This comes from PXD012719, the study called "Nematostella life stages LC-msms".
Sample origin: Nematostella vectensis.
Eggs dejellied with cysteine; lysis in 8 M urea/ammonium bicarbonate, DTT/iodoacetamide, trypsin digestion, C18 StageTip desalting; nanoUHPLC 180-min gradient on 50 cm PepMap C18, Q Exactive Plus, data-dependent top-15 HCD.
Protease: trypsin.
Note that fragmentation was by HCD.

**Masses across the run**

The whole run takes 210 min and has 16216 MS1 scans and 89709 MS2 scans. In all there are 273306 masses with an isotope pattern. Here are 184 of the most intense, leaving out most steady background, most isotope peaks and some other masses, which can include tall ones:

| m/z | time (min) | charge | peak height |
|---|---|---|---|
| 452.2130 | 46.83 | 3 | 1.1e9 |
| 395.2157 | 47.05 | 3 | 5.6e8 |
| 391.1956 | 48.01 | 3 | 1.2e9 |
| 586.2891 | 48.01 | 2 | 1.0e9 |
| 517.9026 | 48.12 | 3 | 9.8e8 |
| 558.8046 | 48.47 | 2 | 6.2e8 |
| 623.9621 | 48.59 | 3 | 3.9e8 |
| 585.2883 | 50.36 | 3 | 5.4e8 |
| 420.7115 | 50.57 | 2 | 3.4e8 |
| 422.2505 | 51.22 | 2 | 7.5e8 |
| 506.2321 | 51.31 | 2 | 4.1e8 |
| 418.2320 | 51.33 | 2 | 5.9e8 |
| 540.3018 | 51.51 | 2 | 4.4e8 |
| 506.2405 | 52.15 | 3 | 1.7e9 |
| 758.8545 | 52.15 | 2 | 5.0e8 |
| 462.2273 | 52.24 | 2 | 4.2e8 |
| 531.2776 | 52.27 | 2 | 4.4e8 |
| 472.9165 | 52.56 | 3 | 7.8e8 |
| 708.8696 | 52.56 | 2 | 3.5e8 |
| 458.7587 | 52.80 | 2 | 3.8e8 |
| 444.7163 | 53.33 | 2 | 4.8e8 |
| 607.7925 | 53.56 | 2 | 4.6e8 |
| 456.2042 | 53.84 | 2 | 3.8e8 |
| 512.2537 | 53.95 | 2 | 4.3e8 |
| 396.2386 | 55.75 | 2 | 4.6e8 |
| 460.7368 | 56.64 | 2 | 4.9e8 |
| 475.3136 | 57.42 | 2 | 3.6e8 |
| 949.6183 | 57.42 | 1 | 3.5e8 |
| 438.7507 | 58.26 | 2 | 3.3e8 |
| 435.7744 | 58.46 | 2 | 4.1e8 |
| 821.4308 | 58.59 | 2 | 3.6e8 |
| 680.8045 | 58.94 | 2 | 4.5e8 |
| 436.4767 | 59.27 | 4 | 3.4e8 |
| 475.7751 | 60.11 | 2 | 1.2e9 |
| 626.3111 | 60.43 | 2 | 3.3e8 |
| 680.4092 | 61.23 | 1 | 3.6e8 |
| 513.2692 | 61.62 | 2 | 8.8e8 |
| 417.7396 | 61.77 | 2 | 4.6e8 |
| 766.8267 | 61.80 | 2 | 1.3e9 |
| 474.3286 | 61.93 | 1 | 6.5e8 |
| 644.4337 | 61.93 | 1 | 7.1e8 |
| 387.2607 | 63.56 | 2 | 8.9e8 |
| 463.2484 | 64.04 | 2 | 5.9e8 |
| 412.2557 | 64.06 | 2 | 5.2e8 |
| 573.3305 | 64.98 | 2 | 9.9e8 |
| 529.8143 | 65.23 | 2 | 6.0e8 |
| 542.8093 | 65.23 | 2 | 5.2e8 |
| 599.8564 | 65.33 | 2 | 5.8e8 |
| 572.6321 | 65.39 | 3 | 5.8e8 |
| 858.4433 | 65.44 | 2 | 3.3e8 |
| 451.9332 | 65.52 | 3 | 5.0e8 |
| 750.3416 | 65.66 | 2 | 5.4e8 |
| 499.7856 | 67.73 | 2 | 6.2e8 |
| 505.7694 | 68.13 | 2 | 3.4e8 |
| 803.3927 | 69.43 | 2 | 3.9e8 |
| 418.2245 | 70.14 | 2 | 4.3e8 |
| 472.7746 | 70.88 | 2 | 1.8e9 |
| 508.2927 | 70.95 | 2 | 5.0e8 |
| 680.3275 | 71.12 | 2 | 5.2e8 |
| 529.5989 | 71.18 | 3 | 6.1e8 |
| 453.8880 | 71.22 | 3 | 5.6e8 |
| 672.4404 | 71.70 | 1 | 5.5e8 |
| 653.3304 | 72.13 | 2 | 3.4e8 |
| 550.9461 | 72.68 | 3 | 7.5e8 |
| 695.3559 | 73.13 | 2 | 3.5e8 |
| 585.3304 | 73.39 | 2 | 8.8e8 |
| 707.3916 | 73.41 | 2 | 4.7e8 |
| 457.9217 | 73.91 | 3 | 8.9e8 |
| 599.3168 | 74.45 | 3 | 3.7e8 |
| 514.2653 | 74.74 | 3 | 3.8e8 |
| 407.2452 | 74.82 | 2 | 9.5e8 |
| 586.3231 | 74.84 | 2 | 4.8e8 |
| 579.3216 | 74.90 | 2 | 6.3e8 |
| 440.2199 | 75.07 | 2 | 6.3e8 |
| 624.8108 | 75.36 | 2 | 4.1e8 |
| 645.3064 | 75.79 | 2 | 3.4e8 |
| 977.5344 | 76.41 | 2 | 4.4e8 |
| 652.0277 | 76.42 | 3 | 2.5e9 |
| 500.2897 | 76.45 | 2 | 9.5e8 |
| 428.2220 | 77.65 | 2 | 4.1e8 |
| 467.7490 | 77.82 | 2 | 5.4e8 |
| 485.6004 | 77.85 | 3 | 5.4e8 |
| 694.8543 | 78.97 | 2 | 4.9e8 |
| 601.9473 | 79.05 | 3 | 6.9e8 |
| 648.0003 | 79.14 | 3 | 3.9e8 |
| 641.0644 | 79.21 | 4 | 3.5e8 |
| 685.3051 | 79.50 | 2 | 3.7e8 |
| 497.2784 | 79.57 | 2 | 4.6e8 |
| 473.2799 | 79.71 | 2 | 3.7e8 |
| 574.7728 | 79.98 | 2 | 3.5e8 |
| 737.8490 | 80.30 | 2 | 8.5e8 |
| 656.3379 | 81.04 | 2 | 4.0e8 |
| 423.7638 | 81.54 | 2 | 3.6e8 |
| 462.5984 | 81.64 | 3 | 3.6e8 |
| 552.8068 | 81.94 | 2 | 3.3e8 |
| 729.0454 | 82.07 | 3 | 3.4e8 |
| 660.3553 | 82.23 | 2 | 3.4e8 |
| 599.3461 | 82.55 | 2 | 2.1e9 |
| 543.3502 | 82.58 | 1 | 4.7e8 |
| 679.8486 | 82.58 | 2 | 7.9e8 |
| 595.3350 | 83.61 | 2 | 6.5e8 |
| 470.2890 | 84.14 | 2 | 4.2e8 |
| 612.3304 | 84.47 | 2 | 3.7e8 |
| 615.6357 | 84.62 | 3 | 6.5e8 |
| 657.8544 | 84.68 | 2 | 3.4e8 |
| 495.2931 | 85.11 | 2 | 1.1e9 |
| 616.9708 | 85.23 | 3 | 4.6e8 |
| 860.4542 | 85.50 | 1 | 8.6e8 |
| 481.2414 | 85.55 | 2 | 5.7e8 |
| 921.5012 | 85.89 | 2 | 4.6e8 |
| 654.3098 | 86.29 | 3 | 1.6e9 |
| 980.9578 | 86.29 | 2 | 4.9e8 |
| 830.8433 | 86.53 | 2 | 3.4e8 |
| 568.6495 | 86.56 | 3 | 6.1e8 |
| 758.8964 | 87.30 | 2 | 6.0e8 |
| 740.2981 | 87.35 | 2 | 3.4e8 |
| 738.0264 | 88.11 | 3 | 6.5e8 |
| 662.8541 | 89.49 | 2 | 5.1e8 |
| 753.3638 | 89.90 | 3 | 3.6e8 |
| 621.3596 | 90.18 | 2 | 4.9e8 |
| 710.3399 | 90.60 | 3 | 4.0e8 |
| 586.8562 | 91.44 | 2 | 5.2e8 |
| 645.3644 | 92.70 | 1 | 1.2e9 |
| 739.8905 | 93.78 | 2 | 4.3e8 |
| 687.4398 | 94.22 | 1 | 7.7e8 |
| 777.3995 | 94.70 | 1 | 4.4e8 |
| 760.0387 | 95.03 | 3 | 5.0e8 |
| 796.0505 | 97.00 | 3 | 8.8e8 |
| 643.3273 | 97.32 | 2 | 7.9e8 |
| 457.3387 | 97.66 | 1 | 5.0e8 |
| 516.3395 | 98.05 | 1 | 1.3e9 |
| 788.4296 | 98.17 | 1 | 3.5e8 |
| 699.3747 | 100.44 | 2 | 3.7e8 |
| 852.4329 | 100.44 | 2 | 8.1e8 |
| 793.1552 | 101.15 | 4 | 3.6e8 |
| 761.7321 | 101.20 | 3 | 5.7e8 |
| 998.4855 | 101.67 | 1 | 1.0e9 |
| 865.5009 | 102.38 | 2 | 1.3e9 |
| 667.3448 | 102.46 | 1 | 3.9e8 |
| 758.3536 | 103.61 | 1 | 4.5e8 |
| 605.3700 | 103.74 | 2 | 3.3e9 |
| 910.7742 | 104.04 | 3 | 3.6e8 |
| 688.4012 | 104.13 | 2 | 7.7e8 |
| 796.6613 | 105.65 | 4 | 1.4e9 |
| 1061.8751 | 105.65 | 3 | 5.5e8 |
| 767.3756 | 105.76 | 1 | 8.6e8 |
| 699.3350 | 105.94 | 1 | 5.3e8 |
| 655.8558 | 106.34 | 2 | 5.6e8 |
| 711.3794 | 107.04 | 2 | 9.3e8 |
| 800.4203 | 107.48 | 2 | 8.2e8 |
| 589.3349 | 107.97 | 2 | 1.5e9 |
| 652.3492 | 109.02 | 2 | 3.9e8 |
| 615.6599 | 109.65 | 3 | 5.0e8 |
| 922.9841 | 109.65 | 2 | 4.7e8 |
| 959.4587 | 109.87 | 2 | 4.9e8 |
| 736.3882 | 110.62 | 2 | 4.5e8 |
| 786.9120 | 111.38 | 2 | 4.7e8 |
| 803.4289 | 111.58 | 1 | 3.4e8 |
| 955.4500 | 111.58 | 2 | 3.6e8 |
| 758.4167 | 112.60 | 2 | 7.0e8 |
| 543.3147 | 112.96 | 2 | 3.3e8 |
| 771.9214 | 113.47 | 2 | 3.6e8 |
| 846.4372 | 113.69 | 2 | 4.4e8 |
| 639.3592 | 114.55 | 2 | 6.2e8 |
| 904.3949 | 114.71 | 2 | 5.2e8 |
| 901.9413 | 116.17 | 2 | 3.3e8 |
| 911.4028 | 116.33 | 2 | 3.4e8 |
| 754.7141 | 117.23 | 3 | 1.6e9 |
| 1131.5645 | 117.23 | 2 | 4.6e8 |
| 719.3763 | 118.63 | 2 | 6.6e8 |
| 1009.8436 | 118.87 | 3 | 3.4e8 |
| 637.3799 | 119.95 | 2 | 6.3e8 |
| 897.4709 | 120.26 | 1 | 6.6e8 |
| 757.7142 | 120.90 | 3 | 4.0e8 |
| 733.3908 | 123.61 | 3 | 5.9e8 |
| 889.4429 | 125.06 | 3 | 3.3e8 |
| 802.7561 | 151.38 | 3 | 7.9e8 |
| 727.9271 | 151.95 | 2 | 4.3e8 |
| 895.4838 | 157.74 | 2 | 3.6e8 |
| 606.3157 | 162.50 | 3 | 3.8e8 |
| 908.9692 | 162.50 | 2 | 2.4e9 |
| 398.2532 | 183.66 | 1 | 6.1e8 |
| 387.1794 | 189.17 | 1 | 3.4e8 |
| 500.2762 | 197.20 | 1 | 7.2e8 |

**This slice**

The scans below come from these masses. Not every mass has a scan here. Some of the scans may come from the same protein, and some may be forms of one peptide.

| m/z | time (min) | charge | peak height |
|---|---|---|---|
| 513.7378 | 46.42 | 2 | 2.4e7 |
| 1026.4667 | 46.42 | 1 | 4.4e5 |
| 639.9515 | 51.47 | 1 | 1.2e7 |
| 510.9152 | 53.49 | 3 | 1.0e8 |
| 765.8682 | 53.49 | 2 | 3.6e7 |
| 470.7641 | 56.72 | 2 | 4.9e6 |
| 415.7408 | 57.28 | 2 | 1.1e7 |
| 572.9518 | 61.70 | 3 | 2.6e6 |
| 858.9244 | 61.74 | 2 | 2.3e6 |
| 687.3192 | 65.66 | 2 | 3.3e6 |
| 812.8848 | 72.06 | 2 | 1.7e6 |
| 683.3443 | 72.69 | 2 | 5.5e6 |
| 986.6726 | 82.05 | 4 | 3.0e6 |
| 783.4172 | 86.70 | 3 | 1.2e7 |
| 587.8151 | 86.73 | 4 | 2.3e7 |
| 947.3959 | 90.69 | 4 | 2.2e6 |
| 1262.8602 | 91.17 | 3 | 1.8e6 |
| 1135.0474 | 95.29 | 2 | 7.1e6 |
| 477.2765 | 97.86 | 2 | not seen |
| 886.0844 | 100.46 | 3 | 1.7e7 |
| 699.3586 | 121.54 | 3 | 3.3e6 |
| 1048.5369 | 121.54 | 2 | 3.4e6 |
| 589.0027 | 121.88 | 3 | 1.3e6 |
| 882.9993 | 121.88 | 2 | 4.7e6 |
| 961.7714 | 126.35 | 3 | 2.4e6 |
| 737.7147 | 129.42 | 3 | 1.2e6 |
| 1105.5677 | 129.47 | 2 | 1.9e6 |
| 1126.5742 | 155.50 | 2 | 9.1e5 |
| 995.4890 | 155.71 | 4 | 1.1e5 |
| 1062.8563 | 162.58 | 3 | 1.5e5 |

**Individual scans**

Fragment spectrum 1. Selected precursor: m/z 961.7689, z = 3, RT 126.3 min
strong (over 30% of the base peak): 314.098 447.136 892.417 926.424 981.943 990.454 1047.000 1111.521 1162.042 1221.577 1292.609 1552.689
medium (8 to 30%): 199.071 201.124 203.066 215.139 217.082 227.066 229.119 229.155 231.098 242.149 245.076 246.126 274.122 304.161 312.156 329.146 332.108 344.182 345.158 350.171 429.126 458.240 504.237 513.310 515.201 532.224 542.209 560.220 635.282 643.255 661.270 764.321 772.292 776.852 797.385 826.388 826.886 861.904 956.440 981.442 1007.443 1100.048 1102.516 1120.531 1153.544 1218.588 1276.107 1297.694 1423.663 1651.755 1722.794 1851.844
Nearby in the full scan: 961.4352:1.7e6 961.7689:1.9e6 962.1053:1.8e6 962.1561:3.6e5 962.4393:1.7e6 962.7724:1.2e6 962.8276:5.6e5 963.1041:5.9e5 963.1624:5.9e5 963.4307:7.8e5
Identified fragments:
ion	m/z
y2 +ER	304.16
y4 +AE	504.24
y5 +M	635.28
y6 +E	764.32
y7 +K	892.42
y8 +D	1007.44
y9 +L	1120.53
y10 +T	1221.58
y11 +A	1292.61
y12 +M	1423.66
y13 +E	1552.69
y13++	776.85
y14 +V	1651.76
y14++	826.39
y15 +A	1722.79
y15++	861.90
y16 +E	1851.84
y16++	926.42
y17++ +Q	990.45
y18++ +L	1047.00
y19++ +E	1111.52
y20++ +T	1162.04
y21++ +L	1218.59
y22++ +D	1276.11
b2 +DS	203.07
b3 +E	332.11
b4 +D	447.14
b5 +L	560.22
b6 +T	661.27
y9-H2O	1102.52
y17-H2O++	981.44
y17-NH3++	981.94
y20-NH3++	1153.54
b3-H2O	314.10
b4-H2O	429.13
b5-H2O	542.21
b6-H2O	643.26
b7-H2O	772.29
a5	532.22
int SE-H2O	199.07
int DL-CO	201.12
int LT	215.14
int SE	217.08
int ED-H2O	227.07
int DL	229.12
int TE	231.10
int LQ	242.15
int ED	245.08
int QEA	329.15
int LTE	344.18
y14++ isotope	826.89
Best hit: DSEDLTELQEAVEMATLDKEMAEER as its M+1 isotope
Chance of being right: 0.99
Source protein: Dynactin subunit 1 (NEMVEDRAFT_v1g81224, A7RGS4)

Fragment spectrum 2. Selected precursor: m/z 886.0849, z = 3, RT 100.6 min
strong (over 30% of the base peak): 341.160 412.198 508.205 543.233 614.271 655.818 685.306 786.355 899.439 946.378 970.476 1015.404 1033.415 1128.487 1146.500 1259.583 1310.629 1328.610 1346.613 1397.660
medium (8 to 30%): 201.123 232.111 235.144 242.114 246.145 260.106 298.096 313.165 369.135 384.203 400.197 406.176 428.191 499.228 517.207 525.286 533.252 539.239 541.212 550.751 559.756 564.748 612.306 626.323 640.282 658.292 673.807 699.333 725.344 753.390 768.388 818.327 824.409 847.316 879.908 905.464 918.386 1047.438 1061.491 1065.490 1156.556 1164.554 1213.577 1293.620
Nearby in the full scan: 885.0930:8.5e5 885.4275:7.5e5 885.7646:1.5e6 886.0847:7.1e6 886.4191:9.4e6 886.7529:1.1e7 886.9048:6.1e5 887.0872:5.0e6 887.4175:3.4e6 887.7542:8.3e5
Identified fragments:
ion	m/z
y2 +VQ	246.15
y3 +C[Carbamidomethyl]	406.18
y4 +H	543.23
y5 +A	614.27
y6 +A	685.31
y7 +T	786.36
y8 +L	899.44
y9 +A	970.48
y10 +W	1156.56
y11 +G	1213.58
y12 +P	1310.63
y12++	655.82
y13 +S	1397.66
y13++	699.33
b6	658.29
b7 +C[Carbamidomethyl]	818.33
b9 +GA	946.38
b10 +S	1033.42
b10++	517.21
b11 +L	1146.50
b12 +L	1259.58
b13 +S	1346.61
b13++	673.81
b6-H2O	640.28
b10-H2O	1015.40
b10-H2O++	508.21
b11-H2O	1128.49
b11-H2O++	564.75
b13-H2O	1328.61
a2	235.14
a9	918.39
int SL	201.12
int C[Carbamidomethyl]V-CO	232.11
int SPG	242.11
int C[Carbamidomethyl]V	260.11
int HC[Carbamidomethyl]	298.10
int PGW	341.16
int AHC[Carbamidomethyl]	369.14
int PGWA	412.20
int SPGW	428.19
Best hit: VYGSHNC[Carbamidomethyl]GASLLSPGWALTAAHC[Carbamidomethyl]VQ
Chance of being right: 0.99
Source protein: Peptidase S1 domain-containing protein (NEMVEDRAFT_v1g199428, A7RMT5)

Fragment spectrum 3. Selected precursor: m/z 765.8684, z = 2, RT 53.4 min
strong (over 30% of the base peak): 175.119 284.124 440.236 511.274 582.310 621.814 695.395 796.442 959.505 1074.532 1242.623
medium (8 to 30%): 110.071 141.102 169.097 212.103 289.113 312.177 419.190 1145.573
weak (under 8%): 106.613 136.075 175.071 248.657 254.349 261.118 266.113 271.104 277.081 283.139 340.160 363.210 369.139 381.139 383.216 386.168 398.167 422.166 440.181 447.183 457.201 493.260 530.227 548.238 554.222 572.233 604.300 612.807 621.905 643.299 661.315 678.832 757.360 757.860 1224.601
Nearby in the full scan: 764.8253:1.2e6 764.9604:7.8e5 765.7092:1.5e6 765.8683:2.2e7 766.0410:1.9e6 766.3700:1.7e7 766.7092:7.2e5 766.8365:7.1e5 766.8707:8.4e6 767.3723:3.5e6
Identified fragments:
ion	m/z
y1 +R	175.12
y2 +H	312.18
y3 +A	383.22
y4 +G	440.24
y5 +A	511.27
y6 +A	582.31
y7 +L	695.40
y8 +T	796.44
y9 +Y	959.51
y10 +D	1074.53
y11 +A	1145.57
y12 +P	1242.62
y12++	621.81
y13++ +N	678.83
b2 +SS	175.07
b3 +N	289.11
b4 +P	386.17
b5 +A	457.20
b6 +D	572.23
y12-H2O	1224.60
y12-H2O++	612.81
b3-H2O	271.10
b4-NH3	369.14
b5-NH3	440.18
b6-H2O	554.22
a3	261.12
precursor-NH3++	757.36
int PA-CO	141.10
int PA	169.10
int NP	212.10
int NPA	283.14
int PAD	284.12
int NPAD	398.17
int PADYT	548.24
int PADYTL	661.32
immonium H	110.07
immonium Y	136.08
precursor-NH3++ isotope	757.86
Best hit: SSNPADYTLAAGAHR
Chance of being right: 0.99
Source protein: Peptidase S1 domain-containing protein (NEMVEDRAFT_v1g199428, A7RMT5)

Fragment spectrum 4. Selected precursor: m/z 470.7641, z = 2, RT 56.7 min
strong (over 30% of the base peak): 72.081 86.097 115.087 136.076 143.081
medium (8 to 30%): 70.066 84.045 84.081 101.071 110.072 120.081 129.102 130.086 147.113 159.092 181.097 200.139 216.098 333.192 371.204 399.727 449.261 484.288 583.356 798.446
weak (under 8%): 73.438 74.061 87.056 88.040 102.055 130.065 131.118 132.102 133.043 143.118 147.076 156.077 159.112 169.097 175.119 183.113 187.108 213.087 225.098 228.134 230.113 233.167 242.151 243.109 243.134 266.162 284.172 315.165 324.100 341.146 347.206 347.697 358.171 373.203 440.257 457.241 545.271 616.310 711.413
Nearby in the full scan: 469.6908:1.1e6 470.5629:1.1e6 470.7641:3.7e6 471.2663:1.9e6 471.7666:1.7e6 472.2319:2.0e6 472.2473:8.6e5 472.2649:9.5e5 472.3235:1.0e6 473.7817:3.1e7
Identified fragments:
ion	m/z
y1 +K	147.11
y2 +H	284.17
y3 +S	371.20
y4 +I	484.29
y5 +V	583.36
y6 +Q	711.41
y7 +S	798.45
y7++	399.73
b1 +[Carbamyl]-V	143.08
b2 +S	230.11
b3 +Q	358.17
b4 +V	457.24
y1-H2O	129.10
y1-NH3	130.09
y2-H2O	266.16
y6-H2O++	347.21
y6-NH3++	347.70
b3-NH3	341.15
a1	115.09
int QV-CO	200.14
int SQ	216.10
int SH	225.10
int QV	228.13
int SQV	315.17
immonium V	72.08
immonium Q-NH3	84.05
immonium K-NH3	84.08
immonium L/I	86.10
immonium Q	101.07
immonium H	110.07
Best hit: [Carbamyl]-VSQVISHK
Chance of being right: 0.85
Runners-up: another sequence or form, probability 0.15
Source protein: Peptidase S1 domain-containing protein (NEMVEDRAFT_v1g199428, A7RMT5)

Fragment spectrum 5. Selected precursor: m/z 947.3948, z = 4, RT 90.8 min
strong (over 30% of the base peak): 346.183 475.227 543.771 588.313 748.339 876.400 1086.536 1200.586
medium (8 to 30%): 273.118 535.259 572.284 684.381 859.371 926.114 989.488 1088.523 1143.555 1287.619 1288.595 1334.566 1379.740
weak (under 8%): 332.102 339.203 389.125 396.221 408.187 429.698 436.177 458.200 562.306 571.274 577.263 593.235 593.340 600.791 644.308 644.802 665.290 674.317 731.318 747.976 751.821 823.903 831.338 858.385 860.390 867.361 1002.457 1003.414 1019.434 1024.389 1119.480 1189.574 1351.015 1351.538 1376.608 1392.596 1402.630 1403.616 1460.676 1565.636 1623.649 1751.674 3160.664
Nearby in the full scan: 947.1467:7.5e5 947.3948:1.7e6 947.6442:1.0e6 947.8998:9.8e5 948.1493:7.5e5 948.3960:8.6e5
Identified fragments:
ion	m/z
y3 +NGR	346.18
y4 +E	475.23
y5 +L	588.31
y6 +C[Carbamidomethyl]	748.34
y7 +Q	876.40
y8 +L	989.49
y9 +P	1086.54
y9++	543.77
y10 +G	1143.56
y10++	572.28
y11 +G	1200.59
y11++	600.79
y12 +S	1287.62
y12++	644.31
y13 +D	1402.63
y28++	1392.60
b3 +TNG	273.12
b4 +Y	436.18
b9	1003.41
b12 +SMI	1334.57
b14 +C[Carbamidomethyl]A	1565.64
b28++	1351.02
y4-NH3	458.20
y5-NH3	571.27
y6-NH3	731.32
y7-H2O	858.39
y7-NH3	859.37
y7-H2O++	429.70
y9-NH3++	535.26
y32-H2O++	1623.65
b16-H2O++	831.34
b17-NH3++	867.36
a4	408.19
int PLQ	339.20
int GPLQ	396.22
Best hit: TNGYSVDEHSMIC[Carbamidomethyl]AGGAGSSAC[Carbamidomethyl]N[Deamidated]GDSGGPLQC[Carbamidomethyl]LENGR
Chance of being right: 0.60
Runners-up: TNGYSVDEHSMIC[Carbamidomethyl]AGGAGSSAC[Carbamidomethyl]NGDSGGPLQC[Carbamidomethyl]LENGR as its M+1 isotope, probability 0.30
Source protein: Peptidase S1 domain-containing protein (NEMVEDRAFT_v1g199428, A7RMT5)

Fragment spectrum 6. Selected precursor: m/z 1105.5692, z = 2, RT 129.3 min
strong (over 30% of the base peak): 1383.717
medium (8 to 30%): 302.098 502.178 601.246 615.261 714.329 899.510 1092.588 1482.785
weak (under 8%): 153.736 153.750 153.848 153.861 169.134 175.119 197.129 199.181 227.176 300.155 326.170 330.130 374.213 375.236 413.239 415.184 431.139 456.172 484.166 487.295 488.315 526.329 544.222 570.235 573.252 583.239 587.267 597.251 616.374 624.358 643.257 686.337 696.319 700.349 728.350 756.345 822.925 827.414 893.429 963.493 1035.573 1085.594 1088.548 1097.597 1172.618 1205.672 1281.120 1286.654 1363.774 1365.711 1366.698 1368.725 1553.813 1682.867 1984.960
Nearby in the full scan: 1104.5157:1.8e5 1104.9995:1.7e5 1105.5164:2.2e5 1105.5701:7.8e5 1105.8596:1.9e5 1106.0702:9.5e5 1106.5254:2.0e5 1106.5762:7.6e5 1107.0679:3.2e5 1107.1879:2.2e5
Identified fragments:
ion	m/z
y1 +R	175.12
y3 +SL	375.24
y4 +L	488.32
y5 +Q	616.37
y7 +PW	899.51
y8 +W	1085.59
y9 +S	1172.62
y10 +N	1286.65
y11 +P	1383.72
y12 +V	1482.79
y13 +A	1553.81
y14 +E	1682.87
b2 +II	227.18
b7	728.35
b8 +V	827.41
y11-H2O	1365.71
y11-NH3	1366.70
a2	199.18
a7	700.35
int VP-CO	169.13
int VP	197.13
int EAV	300.16
int N[Deamidated]GE	302.10
int EEA	330.13
int IN[Deamidated]GE	415.18
int N[Deamidated]GEE	431.14
Best hit: IIN[Deamidated]GEEAVPNSWPWQLSLR
Chance of being right: 0.95
Source protein: Peptidase S1 domain-containing protein (NEMVEDRAFT_v1g199428, A7RMT5)

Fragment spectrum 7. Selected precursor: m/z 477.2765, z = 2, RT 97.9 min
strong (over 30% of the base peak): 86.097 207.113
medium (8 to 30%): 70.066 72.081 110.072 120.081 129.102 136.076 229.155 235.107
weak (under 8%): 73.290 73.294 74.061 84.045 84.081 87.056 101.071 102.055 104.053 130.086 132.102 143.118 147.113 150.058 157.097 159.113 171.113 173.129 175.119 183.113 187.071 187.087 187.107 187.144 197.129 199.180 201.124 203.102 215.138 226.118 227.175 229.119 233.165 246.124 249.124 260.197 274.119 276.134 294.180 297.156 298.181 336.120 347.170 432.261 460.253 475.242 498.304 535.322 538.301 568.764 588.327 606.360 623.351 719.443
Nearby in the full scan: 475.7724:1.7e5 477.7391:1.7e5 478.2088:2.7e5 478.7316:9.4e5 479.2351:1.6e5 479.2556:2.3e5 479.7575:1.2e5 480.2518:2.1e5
Identified fragments:
ion	m/z
y1 +K	147.11
y2 +I	260.20
y5 +GFA	535.32
y6 +A	606.36
y7 +L	719.44
b2 +SF	235.11
y1-H2O	129.10
y1-NH3	130.09
a2	207.11
int AGF	276.13
int AGFA	347.17
immonium K-NH3	84.08
immonium L/I	86.10
immonium F	120.08
Best hit: SFLAGFAIK
Chance of being right: 0.70
Runners-up: another sequence or form, probability 0.30
Source protein: Dynactin subunit 1 (NEMVEDRAFT_v1g81224, A7RGS4), if the peptide is right

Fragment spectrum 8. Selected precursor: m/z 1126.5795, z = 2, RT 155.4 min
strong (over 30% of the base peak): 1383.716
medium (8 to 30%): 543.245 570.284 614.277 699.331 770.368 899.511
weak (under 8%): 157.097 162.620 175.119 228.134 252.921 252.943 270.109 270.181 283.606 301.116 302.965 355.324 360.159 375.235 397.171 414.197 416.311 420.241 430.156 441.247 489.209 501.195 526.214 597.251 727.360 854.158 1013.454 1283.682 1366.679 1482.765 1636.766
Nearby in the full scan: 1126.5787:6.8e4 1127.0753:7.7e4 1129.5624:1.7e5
Compared with scan 6, this peptide measures about 42.02 Da heavier. The peaks in common include that scan's y1, y3, y7 and y11. Moved by the same mass: scan 6's b7 to 770.37.
Identified fragments:
ion	m/z
y1 +R	175.12
y3 +SL	375.24
y7	899.51
y11	1383.72
b1 +[Carbamyl]-I	157.10
b2 +I	270.18
b4 +NG	441.25
b5 +E	570.28
b6 +E	699.33
b7 +A	770.37
b14	1636.77
y11-NH3	1366.68
int IN	228.13
int NGE	301.12
int INGE	414.20
int NGEE	430.16
Best hit: [Carbamyl]-IINGEEAVPNSWPWQLSLR
Chance of being right: 0.90
Source protein: Peptidase S1 domain-containing protein (NEMVEDRAFT_v1g199428, A7RMT5)

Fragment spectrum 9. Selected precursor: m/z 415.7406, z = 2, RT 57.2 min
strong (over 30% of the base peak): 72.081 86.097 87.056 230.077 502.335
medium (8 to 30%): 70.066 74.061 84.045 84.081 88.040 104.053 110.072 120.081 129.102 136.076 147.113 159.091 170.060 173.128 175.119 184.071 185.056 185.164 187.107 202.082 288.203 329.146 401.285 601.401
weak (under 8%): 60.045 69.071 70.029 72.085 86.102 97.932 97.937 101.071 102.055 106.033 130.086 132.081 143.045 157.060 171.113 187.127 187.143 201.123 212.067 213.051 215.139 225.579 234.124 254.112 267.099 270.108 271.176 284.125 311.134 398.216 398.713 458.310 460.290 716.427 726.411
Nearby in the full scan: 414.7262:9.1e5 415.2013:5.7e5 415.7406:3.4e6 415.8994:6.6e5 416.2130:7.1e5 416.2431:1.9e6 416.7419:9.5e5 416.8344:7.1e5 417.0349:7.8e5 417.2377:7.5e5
Identified fragments:
ion	m/z
y1 +R	175.12
y2 +L	288.20
y3 +L	401.29
y4 +T	502.34
y5 +V	601.40
y6 +D	716.43
b2 +ND	230.08
b3 +V	329.15
y2-NH3	271.18
b2-H2O	212.07
b2-NH3	213.05
b3-H2O	311.13
a1	87.06
a2	202.08
int VT-CO	173.13
int TL-CO	187.14
int VT	201.12
int TL	215.14
immonium V	72.08
immonium T	74.06
immonium L/I	86.10
immonium D	88.04
Best hit: NDVTLLR
Chance of being right: 0.95
Source protein: Peptidase S1 domain-containing protein (NEMVEDRAFT_v1g199428, A7RMT5)

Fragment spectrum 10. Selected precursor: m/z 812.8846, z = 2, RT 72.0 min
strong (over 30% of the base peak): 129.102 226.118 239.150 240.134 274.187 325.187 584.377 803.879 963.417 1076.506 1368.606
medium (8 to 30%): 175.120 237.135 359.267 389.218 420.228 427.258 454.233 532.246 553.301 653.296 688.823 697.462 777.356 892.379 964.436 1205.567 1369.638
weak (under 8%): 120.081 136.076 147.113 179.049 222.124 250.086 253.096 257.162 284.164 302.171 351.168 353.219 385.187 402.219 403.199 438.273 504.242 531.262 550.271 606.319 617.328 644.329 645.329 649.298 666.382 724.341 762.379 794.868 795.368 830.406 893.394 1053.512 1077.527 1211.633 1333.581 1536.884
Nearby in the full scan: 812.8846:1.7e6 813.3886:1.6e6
Identified fragments:
ion	m/z
y1 +R	175.12
y2 +V	274.19
y3 +D	389.22
y4 +D	504.24
y5 +L	617.33
y6 +C[Carbamidomethyl]	777.36
y7 +D	892.38
y8 +A	963.42
y9 +L	1076.51
y10 +E	1205.57
y11 +Y	1368.61
b2 +QK	257.16
b3 +Y	420.23
b2-H2O	239.15
b2-NH3	240.13
b3-H2O	402.22
b3-NH3	403.20
b4-H2O	531.26
b4-NH3	532.25
b5-H2O	644.33
b5-NH3	645.33
b7-H2O	830.41
b11-H2O	1333.58
precursor-H2O++	803.88
immonium Y	136.08
Best hit: QKYELADC[Carbamidomethyl]LDDVR
Chance of being right: 0.99
Source protein: Dynactin subunit 1 (NEMVEDRAFT_v1g81224, A7RGS4)

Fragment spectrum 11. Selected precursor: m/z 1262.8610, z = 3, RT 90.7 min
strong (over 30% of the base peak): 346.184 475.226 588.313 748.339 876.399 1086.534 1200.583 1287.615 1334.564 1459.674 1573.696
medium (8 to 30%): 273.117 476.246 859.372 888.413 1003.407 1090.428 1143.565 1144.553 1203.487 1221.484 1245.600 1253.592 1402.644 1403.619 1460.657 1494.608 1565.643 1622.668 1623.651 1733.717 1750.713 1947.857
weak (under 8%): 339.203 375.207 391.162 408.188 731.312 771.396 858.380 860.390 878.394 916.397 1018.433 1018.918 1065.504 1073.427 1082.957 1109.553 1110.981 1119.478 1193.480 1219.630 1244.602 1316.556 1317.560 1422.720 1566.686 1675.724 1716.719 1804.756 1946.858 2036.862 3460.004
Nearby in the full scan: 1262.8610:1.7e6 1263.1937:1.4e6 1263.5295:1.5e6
Identified fragments:
ion	m/z
y3 +NGR	346.18
y4 +E	475.23
y5 +L	588.31
y6 +C[Carbamidomethyl]	748.34
y7 +Q	876.40
y9 +PL	1086.53
y10 +G	1143.57
y11 +G	1200.58
y12 +S	1287.62
y13 +D	1402.64
y14 +G	1459.67
y15 +N	1573.70
y16 +C[Carbamidomethyl]	1733.72
y17 +A	1804.76
y20++ +GSS	1018.43
y23++ +GGA	1110.98
y33++	1675.72
b3 +TNG	273.12
b9	1003.41
b10 +S	1090.43
b11 +M	1221.48
b12 +I	1334.56
b13 +C[Carbamidomethyl]	1494.61
b14 +A	1565.64
b15 +G	1622.67
b17 +GA	1750.71
y6-NH3	731.31
y7-H2O	858.38
y7-NH3	859.37
y16-NH3	1716.72
y32-NH3++	1623.65
b10-NH3	1073.43
b11-H2O	1203.49
b12-H2O	1316.56
b12-NH3	1317.56
int PLQ	339.20
Best hit: TNGYSVDEHSMIC[Carbamidomethyl]AGGAGSSAC[Carbamidomethyl]NGDSGGPLQC[Carbamidomethyl]LENGR as its M+1 isotope
Chance of being right: 0.99
Source protein: Peptidase S1 domain-containing protein (NEMVEDRAFT_v1g199428, A7RMT5)

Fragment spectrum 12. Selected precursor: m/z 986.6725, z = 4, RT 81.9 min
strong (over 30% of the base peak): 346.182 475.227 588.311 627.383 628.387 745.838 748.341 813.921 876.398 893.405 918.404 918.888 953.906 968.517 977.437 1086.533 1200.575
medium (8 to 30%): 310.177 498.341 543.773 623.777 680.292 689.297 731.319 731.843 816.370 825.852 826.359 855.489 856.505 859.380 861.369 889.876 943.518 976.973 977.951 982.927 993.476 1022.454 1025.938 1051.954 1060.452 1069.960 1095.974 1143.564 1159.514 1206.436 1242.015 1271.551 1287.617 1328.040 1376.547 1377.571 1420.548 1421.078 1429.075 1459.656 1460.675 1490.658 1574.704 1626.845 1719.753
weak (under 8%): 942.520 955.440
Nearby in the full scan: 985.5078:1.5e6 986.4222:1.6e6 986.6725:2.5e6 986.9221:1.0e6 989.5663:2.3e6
Identified fragments:
ion	m/z
y3 +NGR	346.18
y4 +E	475.23
y5 +L	588.31
y6 +C[Carbamidomethyl]	748.34
y7 +Q	876.40
y9 +PL	1086.53
y9++	543.77
y10 +G	1143.56
y11 +G	1200.58
y12 +S	1287.62
y14 +GD	1459.66
b8	893.41
b9 +E	1022.45
b10 +H	1159.51
b11++ +S	623.78
b12 +M	1377.57
b12++	689.30
b13 +I	1490.66
b13++	745.84
b14++ +C[Carbamidomethyl]	825.85
b15++ +A	861.37
b16++ +G	889.88
b17++ +G	918.40
b18++ +A	953.91
b20++ +GS	1025.94
b24++	1242.02
b26++ +GD	1328.04
y6-NH3	731.32
y7-NH3	859.38
b12-H2O++	680.29
b21-H2O++	1060.45
b22-H2O++	1095.97
b14++ isotope	826.36
Best hit: RTNGYSVDEHSMIC[Carbamidomethyl]AGGAGSSAC[Carbamidomethyl]NGDSGGPLQC[Carbamidomethyl]LENGR as its M+2 isotope
Chance of being right: 0.60
Runners-up: RTNGYSVDEHSMIC[Carbamidomethyl]AGGAGSSAC[Carbamidomethyl]N[Deamidated]GDSGGPLQC[Carbamidomethyl]LENGR as its M+1 isotope, probability 0.35
Source protein: Peptidase S1 domain-containing protein (NEMVEDRAFT_v1g199428, A7RMT5)

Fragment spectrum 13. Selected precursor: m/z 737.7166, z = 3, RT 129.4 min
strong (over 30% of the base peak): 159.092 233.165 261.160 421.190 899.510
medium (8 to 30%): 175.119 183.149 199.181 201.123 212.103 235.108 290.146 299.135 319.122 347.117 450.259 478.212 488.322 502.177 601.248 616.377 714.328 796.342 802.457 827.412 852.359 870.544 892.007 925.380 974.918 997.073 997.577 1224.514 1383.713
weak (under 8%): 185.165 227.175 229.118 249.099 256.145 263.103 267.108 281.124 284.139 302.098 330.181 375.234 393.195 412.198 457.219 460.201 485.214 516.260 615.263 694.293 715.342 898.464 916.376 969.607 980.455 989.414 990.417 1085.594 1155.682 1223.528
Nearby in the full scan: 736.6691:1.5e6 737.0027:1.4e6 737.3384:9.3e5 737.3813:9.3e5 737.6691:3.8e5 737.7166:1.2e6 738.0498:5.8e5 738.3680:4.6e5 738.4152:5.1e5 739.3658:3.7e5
Identified fragments:
ion	m/z
y1 +R	175.12
y3 +SL	375.23
y4 +L	488.32
y5 +Q	616.38
y6 +W	802.46
y7 +P	899.51
y7++	450.26
y8 +W	1085.59
y11 +PNS	1383.71
b2 +II	227.18
b8	827.41
a2	199.18
int PNS-H2O	281.12
int PNS	299.14
int N[Deamidated]GE	302.10
int PWQ	412.20
int PNSW	485.21
immonium W	159.09
Best hit: IIN[Deamidated]GEEAVPNSWPWQLSLR as its M+1 isotope
Chance of being right: 0.90
Source protein: Peptidase S1 domain-containing protein (NEMVEDRAFT_v1g199428, A7RMT5)

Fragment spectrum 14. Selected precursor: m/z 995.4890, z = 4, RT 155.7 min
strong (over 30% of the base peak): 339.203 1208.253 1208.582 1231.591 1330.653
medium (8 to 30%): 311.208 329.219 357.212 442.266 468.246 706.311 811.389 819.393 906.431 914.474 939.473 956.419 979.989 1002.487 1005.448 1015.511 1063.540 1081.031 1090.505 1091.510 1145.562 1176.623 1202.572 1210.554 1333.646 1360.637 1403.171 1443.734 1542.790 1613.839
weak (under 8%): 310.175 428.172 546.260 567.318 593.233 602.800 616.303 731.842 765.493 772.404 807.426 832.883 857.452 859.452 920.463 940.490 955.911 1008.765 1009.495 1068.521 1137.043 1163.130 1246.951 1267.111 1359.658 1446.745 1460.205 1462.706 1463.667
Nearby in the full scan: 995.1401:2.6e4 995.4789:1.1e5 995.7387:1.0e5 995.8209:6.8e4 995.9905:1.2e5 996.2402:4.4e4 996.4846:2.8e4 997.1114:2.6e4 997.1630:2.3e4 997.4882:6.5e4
Identified fragments:
ion	m/z
y2 +YK	310.18
y4 +SA	468.25
y5 +V	567.32
y7 +ED	811.39
y8 +K	939.47
y9 +E	1068.52
y10 +Y	1231.59
y10++	616.30
y11 +V	1330.65
y12 +L	1443.73
y13 +V	1542.79
y14 +A	1613.84
y14++	807.43
y16++ +DV	914.47
y17++ +M	979.99
y18++ +A	1015.51
y19++ +M	1081.03
y20++ +E	1145.56
y24+++	906.43
y32+++	1208.25
b4	357.21
y20-NH3++	1137.04
b4-H2O	339.20
b15-NH3++	772.40
b19-NH3++	1002.49
b23-NH3++	1210.55
a4	329.22
int PDNEH	593.23
int PDNEHL	706.31
y32+++ isotope	1208.58
Best hit: AATLPDNEHLLSGQLEEMAMDVAVLVYEKEDVSAYK
Chance of being right: 0.99
Source protein: Dynactin subunit 1 (NEMVEDRAFT_v1g81224, A7RGS4)

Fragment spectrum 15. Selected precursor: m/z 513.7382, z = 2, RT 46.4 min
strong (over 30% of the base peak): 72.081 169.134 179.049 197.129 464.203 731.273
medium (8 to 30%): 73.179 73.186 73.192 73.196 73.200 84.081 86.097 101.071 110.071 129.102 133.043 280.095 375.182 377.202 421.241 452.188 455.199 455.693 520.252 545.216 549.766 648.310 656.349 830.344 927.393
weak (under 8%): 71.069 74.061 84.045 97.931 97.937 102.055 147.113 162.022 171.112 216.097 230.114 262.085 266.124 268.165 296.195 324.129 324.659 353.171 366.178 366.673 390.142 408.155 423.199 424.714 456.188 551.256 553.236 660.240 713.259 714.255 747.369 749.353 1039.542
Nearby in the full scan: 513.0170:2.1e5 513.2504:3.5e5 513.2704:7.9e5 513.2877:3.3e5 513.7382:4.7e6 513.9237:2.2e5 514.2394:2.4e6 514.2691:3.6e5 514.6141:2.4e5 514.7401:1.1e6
Identified fragments:
ion	m/z
y1 +C[Carbamidomethyl]	179.05
y2 +T	280.10
y3 +Q	408.16
y4 +H	545.22
y5 +D	660.24
y6 +A	731.27
y7 +V	830.34
y8 +P	927.39
y8++	464.20
b2 +VP	197.13
b3 +V	296.20
b7	747.37
b8++ +T	424.71
y2-H2O	262.09
y3-H2O	390.14
y6-H2O	713.26
y6-NH3	714.26
y8-H2O++	455.20
y8-NH3++	455.69
a2	169.13
int VA	171.11
int QT	230.11
int HQ	266.12
int PVA	268.17
int ADH	324.13
int VADH	423.20
int ADHQ	452.19
int PVADH	520.25
int PVADHQ	648.31
immonium V	72.08
immonium T	74.06
immonium Q-NH3	84.05
immonium Q	101.07
immonium H	110.07
immonium C(cam)	133.04
Best hit: VPVADHQTC[Carbamidomethyl]
Chance of being right: 0.99
Source protein: Peptidase S1 domain-containing protein (NEMVEDRAFT_v1g199428, A7RMT5)

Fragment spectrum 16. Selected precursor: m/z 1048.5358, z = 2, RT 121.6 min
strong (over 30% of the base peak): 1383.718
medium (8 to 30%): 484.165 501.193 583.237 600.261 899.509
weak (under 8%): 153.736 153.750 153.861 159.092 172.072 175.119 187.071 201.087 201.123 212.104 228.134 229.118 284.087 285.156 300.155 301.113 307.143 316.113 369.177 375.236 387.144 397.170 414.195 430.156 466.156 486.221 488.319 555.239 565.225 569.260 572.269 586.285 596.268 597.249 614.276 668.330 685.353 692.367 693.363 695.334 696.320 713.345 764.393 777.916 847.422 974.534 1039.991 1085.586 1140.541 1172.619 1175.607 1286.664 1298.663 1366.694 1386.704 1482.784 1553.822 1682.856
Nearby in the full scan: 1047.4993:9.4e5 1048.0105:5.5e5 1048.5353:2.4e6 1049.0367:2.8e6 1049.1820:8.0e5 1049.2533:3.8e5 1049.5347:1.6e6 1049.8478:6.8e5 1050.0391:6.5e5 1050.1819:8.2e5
Against scan 6, this peptide measures about 114.07 Da lighter. Recurring here: that scan's y7, y8, y9, y10, y11, y12, y13 and y14. Shifted by that mass: scan 6's b7 to 614.28 (b6 here), b8 to 713.35 (b7 here).
Identified fragments:
ion	m/z
y1 +R	175.12
y3 +SL	375.24
y4 +L	488.32
y7 +PWQ	899.51
y8 +W	1085.59
y9 +S	1172.62
y10 +N	1286.66
y11 +P	1383.72
y11++	692.37
y12 +V	1482.78
y13 +A	1553.82
y14 +E	1682.86
b2 +IN	228.13
b3 +G	285.16
b4 +E	414.20
b6 +EA	614.28
b7 +V	713.35
y11-NH3	1366.69
b4-NH3	397.17
b6-H2O	596.27
b6-NH3	597.25
b7-H2O	695.33
b7-NH3	696.32
a6	586.29
a7	685.35
int NG	172.07
int GE	187.07
int EA	201.09
int LS	201.12
int PN	212.10
int EAV	300.16
int NGE	301.11
int GEE	316.11
int NGEE	430.16
immonium W	159.09
Best hit: INGEEAVPNSWPWQLSLR
Chance of being right: 0.99
Source protein: Peptidase S1 domain-containing protein (NEMVEDRAFT_v1g199428, A7RMT5)

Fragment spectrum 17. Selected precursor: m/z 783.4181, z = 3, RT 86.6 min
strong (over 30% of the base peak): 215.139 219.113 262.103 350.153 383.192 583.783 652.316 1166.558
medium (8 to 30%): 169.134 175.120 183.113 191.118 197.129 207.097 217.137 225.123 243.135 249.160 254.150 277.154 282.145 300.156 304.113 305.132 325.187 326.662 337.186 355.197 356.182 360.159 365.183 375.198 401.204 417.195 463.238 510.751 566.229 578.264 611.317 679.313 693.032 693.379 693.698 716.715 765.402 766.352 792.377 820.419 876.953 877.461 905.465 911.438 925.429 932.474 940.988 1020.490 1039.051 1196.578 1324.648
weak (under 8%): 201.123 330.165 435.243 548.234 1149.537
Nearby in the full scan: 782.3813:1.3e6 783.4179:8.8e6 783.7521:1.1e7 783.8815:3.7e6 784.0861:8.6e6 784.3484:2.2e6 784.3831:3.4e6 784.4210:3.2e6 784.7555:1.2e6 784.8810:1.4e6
Identified fragments:
ion	m/z
y1 +R	175.12
y6	652.32
y6++	326.66
y7 +L	765.40
y8 +C[Carbamidomethyl]	925.43
y11 +GTI	1196.58
y15++	820.42
y16++ +L	876.95
y17++ +Q	940.99
y19++ +PV	1039.05
y19+++	693.03
y20+++ +A	716.72
b2 +LS	201.12
y9-H2O	1020.49
y9-H2O++	510.75
y17-NH3++	932.47
b2-H2O	183.11
b3-H2O	254.15
int PVQ	325.19
int SAPV	355.20
y16++ isotope	877.46
Best hit: LSAPVQLSDKIGTIC[Carbamidomethyl]LPAHGDR
Chance of being right: 0.90
Source protein: Peptidase S1 domain-containing protein (NEMVEDRAFT_v1g199428, A7RMT5)

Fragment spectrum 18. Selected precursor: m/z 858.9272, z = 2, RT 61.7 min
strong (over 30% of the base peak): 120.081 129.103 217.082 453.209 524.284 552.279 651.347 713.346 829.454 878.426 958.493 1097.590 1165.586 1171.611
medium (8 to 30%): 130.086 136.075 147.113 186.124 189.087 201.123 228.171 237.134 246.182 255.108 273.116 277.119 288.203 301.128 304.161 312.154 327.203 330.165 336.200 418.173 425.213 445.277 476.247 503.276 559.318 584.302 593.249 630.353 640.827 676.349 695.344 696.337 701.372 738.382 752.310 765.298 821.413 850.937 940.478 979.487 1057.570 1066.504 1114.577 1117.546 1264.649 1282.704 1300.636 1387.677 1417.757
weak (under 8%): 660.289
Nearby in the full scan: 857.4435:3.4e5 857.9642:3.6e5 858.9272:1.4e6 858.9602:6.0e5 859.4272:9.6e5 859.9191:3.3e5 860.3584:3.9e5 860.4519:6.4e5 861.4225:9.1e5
Identified fragments:
ion	m/z
y1 +K	147.11
y2 +V	246.18
y4 +AQ	445.28
y5 +N	559.32
y6 +A	630.35
y9 +GAA	829.45
y10 +E	958.49
y11 +V	1057.57
y12 +G	1114.58
y13 +G	1171.61
y14 +E	1300.64
y15 +S	1387.68
b2 +SE	217.08
b3 +I	330.17
b7	660.29
y1-H2O	129.10
y1-NH3	130.09
y2-H2O	228.17
y10-H2O	940.48
b3-H2O	312.15
a2	189.09
Best hit: SEISEGGVEGAAANAQVK
Chance of being right: 0.99
Source protein: Dynactin subunit 1 (NEMVEDRAFT_v1g81224, A7RGS4)

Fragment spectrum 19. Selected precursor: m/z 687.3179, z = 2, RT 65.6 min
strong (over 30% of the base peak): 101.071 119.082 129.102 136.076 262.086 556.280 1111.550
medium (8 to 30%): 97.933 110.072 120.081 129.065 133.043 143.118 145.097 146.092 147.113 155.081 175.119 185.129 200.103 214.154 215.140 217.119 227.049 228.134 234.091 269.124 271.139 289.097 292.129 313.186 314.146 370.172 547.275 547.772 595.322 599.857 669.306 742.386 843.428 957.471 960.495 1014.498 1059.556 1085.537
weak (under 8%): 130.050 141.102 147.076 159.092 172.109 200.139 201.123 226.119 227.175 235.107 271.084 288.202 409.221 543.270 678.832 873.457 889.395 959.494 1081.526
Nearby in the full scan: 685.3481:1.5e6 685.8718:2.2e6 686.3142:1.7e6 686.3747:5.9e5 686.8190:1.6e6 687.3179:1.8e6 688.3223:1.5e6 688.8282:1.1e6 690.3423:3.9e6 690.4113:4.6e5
Identified fragments:
ion	m/z
y1 +R	175.12
y3 +YA	409.22
y5 +SV	595.32
y6 +F	742.39
y7 +T	843.43
y8 +N	957.47
y9 +G	1014.50
y10 +P	1111.55
y10++	556.28
b2 +TC[Carbamidomethyl]	262.09
y10-H2O++	547.28
y10-NH3++	547.77
a2	234.09
int PGN	269.12
int PGNT	370.17
immonium F	120.08
immonium C(cam)	133.04
immonium Y	136.08
Best hit: TC[Carbamidomethyl]PGNTFSVYAR as its M+1 isotope
Chance of being right: 0.99
Source protein: Peptidase S1 domain-containing protein (NEMVEDRAFT_v1g199428, A7RMT5)

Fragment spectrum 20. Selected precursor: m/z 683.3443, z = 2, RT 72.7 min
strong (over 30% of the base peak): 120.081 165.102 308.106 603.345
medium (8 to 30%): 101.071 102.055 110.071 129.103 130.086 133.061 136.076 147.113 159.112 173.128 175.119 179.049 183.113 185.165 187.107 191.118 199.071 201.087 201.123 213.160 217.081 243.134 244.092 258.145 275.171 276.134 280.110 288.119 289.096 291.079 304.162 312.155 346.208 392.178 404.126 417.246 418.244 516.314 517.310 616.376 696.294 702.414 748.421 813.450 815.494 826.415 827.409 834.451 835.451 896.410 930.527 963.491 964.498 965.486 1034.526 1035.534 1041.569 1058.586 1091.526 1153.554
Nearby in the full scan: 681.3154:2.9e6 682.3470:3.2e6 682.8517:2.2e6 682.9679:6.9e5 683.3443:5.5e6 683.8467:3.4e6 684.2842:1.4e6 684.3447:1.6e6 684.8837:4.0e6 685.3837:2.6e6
Identified fragments:
ion	m/z
y1 +K	147.11
y2 +Q	275.17
y3 +A	346.21
y4 +A	417.25
y5 +V	516.31
y6 +S	603.35
y7 +V	702.41
y8 +L	815.49
y9 +D	930.53
y10 +Q	1058.59
b2 +FC[Carbamidomethyl]	308.11
b10	1091.53
y1-H2O	129.10
y1-NH3	130.09
y2-NH3	258.15
a2	280.11
int C[Carbamidomethyl]QD	404.13
immonium Q	101.07
immonium F	120.08
Best hit: FC[Carbamidomethyl]QDLVSVAAQK
Chance of being right: 0.99
Source protein: Dynactin subunit 1 (NEMVEDRAFT_v1g81224, A7RGS4)

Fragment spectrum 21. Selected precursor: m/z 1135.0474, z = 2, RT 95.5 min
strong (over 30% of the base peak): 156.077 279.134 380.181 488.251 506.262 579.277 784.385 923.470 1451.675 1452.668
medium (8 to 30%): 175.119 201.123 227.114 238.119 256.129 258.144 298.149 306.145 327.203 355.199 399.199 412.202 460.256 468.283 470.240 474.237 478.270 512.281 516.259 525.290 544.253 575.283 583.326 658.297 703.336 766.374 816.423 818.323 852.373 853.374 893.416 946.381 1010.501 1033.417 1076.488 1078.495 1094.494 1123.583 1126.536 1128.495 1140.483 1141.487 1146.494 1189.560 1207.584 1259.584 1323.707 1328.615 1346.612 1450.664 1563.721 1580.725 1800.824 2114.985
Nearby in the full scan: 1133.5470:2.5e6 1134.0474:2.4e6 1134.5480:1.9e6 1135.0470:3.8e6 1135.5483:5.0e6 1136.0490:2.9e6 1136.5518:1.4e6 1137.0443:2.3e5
Compared with scan 2, the neutral mass is about 387.15 Da lighter. Recurring here: scan 2's b6, b7, b9, b10, b11, b12 and b13. Moved by the same mass: scan 2's y4 to 156.08 (y1 here), y5 to 227.11 (y2 here), y6 to 298.15 (y3 here), y7 to 399.20 (y4 here), y8 to 512.28 (y5 here).
Identified fragments:
ion	m/z
y1 +H	156.08
y2 +A	227.11
y3 +A	298.15
y4 +T	399.20
y5 +L	512.28
y6 +A	583.33
y9 +PGW	923.47
y10 +S	1010.50
y11 +L	1123.58
y13 +SL	1323.71
b5	544.25
b6 +N	658.30
b7 +C[Carbamidomethyl]	818.32
b9 +GA	946.38
b10 +S	1033.42
b11 +L	1146.49
b12 +L	1259.58
b13 +S	1346.61
y21-H2O++	1076.49
b11-H2O	1128.50
b13-H2O	1328.62
a5	516.26
precursor-NH3++	1126.54
int LSPG	355.20
Best hit: VYGSHNC[Carbamidomethyl]GASLLSPGWALTAAH
Chance of being right: 0.99
Source protein: Peptidase S1 domain-containing protein (NEMVEDRAFT_v1g199428, A7RMT5)

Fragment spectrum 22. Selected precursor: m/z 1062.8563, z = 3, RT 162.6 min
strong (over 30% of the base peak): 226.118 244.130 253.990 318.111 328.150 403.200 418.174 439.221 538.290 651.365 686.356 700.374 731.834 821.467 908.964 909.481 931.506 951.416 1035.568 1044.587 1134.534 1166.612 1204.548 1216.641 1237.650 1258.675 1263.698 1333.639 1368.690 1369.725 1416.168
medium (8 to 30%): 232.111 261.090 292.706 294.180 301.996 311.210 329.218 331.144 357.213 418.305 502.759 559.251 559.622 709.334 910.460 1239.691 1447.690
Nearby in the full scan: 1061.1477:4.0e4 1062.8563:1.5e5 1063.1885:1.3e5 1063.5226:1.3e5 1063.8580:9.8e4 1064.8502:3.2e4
Against scan 14, the neutral mass is about 792.38 Da lighter. Shared peaks include that scan's b4. Shifted by that mass: that scan's y10 to 439.22 (y3 here), y12 to 651.37 (y5 here), y14 to 821.47 (y7 here).
Identified fragments:
ion	m/z
y3 +YEK	439.22
y4 +V	538.29
y5 +L	651.37
y7 +AV	821.47
y9 +DV	1035.57
y10 +M	1166.61
y11 +A	1237.65
y12 +M	1368.69
b3 +AAT	244.13
b4 +L	357.21
b14	1447.69
b3-H2O	226.12
a4	329.22
int AMD	318.11
Best hit: AATLPDNEHLLSGQLEEMAMDVAVLVYEK
Chance of being right: 0.90
Source protein: Dynactin subunit 1 (NEMVEDRAFT_v1g81224, A7RGS4)

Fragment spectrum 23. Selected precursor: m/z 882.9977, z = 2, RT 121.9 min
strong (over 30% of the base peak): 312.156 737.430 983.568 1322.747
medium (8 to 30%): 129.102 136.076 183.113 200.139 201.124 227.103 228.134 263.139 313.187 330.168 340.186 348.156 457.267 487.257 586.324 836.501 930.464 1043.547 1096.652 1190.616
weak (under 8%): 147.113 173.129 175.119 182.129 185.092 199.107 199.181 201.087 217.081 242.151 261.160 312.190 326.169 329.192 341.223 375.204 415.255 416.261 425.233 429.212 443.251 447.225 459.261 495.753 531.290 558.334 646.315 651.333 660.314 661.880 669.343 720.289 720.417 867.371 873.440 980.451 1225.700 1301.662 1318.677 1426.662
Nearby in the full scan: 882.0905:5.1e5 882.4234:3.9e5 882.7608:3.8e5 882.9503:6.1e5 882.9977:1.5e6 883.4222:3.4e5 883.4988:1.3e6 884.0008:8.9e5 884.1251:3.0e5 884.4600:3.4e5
Identified fragments:
ion	m/z
y1 +R	175.12
y3 +GP	329.19
y7	737.43
y8 +V	836.50
y9 +F	983.57
y10 +I	1096.65
y11 +E	1225.70
y12 +P	1322.75
y12++	661.88
b2 +LS	201.12
b3 +E	330.17
b4 +L	443.25
b6 +PE	669.34
b2-H2O	183.11
b3-H2O	312.16
b6-H2O	651.33
a2	173.13
a4	415.26
int PT	199.11
int SE	217.08
int PE	227.10
int IF	261.16
int PTI	312.19
int ELP	340.19
int PEIF	487.26
int PEIFV	586.32
Best hit: LSELPEIFVPPTIGPR
Chance of being right: 0.99
Source protein: Dynactin subunit 1 (NEMVEDRAFT_v1g81224, A7RGS4)

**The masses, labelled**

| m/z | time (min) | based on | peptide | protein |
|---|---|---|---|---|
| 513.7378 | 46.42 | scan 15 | VPVADHQTC[Carbamidomethyl] | Peptidase S1 domain-containing protein (A7RMT5) |
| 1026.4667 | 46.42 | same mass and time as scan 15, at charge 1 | VPVADHQTC[Carbamidomethyl] | Peptidase S1 domain-containing protein (A7RMT5) |
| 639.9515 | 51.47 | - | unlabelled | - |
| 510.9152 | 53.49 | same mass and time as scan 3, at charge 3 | SSNPADYTLAAGAHR | Peptidase S1 domain-containing protein (A7RMT5) |
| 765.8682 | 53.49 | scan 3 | SSNPADYTLAAGAHR | Peptidase S1 domain-containing protein (A7RMT5) |
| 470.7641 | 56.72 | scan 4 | [Carbamyl]-VSQVISHK | Peptidase S1 domain-containing protein (A7RMT5) |
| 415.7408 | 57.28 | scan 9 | NDVTLLR | Peptidase S1 domain-containing protein (A7RMT5) |
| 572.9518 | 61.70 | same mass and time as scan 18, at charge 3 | SEISEGGVEGAAANAQVK | Dynactin subunit 1 (A7RGS4) |
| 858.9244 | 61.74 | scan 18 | SEISEGGVEGAAANAQVK | Dynactin subunit 1 (A7RGS4) |
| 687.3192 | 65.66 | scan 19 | TC[Carbamidomethyl]PGNTFSVYAR as its M+1 isotope | Peptidase S1 domain-containing protein (A7RMT5) |
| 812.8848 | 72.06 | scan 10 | QKYELADC[Carbamidomethyl]LDDVR | Dynactin subunit 1 (A7RGS4) |
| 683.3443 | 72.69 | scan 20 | FC[Carbamidomethyl]QDLVSVAAQK | Dynactin subunit 1 (A7RGS4) |
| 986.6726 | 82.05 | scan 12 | RTNGYSVDEHSMIC[Carbamidomethyl]AGGAGSSAC[Carbamidomethyl]NGDSGGPLQC[Carbamidomethyl]LENGR as its M+2 isotope (uncertain) | Peptidase S1 domain-containing protein (A7RMT5) |
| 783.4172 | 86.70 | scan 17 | LSAPVQLSDKIGTIC[Carbamidomethyl]LPAHGDR | Peptidase S1 domain-containing protein (A7RMT5) |
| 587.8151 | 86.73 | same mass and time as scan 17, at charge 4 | LSAPVQLSDKIGTIC[Carbamidomethyl]LPAHGDR | Peptidase S1 domain-containing protein (A7RMT5) |
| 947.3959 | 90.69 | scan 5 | TNGYSVDEHSMIC[Carbamidomethyl]AGGAGSSAC[Carbamidomethyl]N[Deamidated]GDSGGPLQC[Carbamidomethyl]LENGR (uncertain) | Peptidase S1 domain-containing protein (A7RMT5) |
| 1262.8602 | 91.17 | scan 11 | TNGYSVDEHSMIC[Carbamidomethyl]AGGAGSSAC[Carbamidomethyl]NGDSGGPLQC[Carbamidomethyl]LENGR as its M+1 isotope | Peptidase S1 domain-containing protein (A7RMT5) |
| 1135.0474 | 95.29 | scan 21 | VYGSHNC[Carbamidomethyl]GASLLSPGWALTAAH | Peptidase S1 domain-containing protein (A7RMT5) |
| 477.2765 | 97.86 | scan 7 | SFLAGFAIK (uncertain) | Dynactin subunit 1 (A7RGS4), if the peptide is right |
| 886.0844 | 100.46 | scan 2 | VYGSHNC[Carbamidomethyl]GASLLSPGWALTAAHC[Carbamidomethyl]VQ | Peptidase S1 domain-containing protein (A7RMT5) |
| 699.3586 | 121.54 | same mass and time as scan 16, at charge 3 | INGEEAVPNSWPWQLSLR | Peptidase S1 domain-containing protein (A7RMT5) |
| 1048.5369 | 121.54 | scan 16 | INGEEAVPNSWPWQLSLR | Peptidase S1 domain-containing protein (A7RMT5) |
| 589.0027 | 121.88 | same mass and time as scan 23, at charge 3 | LSELPEIFVPPTIGPR | Dynactin subunit 1 (A7RGS4) |
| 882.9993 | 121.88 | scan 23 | LSELPEIFVPPTIGPR | Dynactin subunit 1 (A7RGS4) |
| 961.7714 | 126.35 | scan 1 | DSEDLTELQEAVEMATLDKEMAEER as its M+1 isotope | Dynactin subunit 1 (A7RGS4) |
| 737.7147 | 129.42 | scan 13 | IIN[Deamidated]GEEAVPNSWPWQLSLR as its M+1 isotope | Peptidase S1 domain-containing protein (A7RMT5) |
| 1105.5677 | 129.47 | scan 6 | IIN[Deamidated]GEEAVPNSWPWQLSLR | Peptidase S1 domain-containing protein (A7RMT5) |
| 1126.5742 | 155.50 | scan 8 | [Carbamyl]-IINGEEAVPNSWPWQLSLR | Peptidase S1 domain-containing protein (A7RMT5) |
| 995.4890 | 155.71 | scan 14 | AATLPDNEHLLSGQLEEMAMDVAVLVYEKEDVSAYK | Dynactin subunit 1 (A7RGS4) |
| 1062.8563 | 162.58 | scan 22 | AATLPDNEHLLSGQLEEMAMDVAVLVYEK | Dynactin subunit 1 (A7RGS4) |

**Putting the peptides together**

- Scans 1, 10, 14, 18, 20, 22 and 23: 7 peptides of Dynactin subunit 1 (NEMVEDRAFT_v1g81224, A7RGS4). These scans cover residues 216-240, 267-284, 553-565, 762-809 and 1047-1062 of its 1107 residues. Scan 7 may belong here too.
- Scans 2, 3, 4, 5, 6, 8, 9, 11, 12, 13, 15, 16, 17, 19 and 21: 12 peptides of Peptidase S1 domain-containing protein (NEMVEDRAFT_v1g199428, A7RMT5). These scans cover residues 31-74, 76-90, 102-109, 118-146, 178-186, 188-225 and 239-250 of its 285 residues.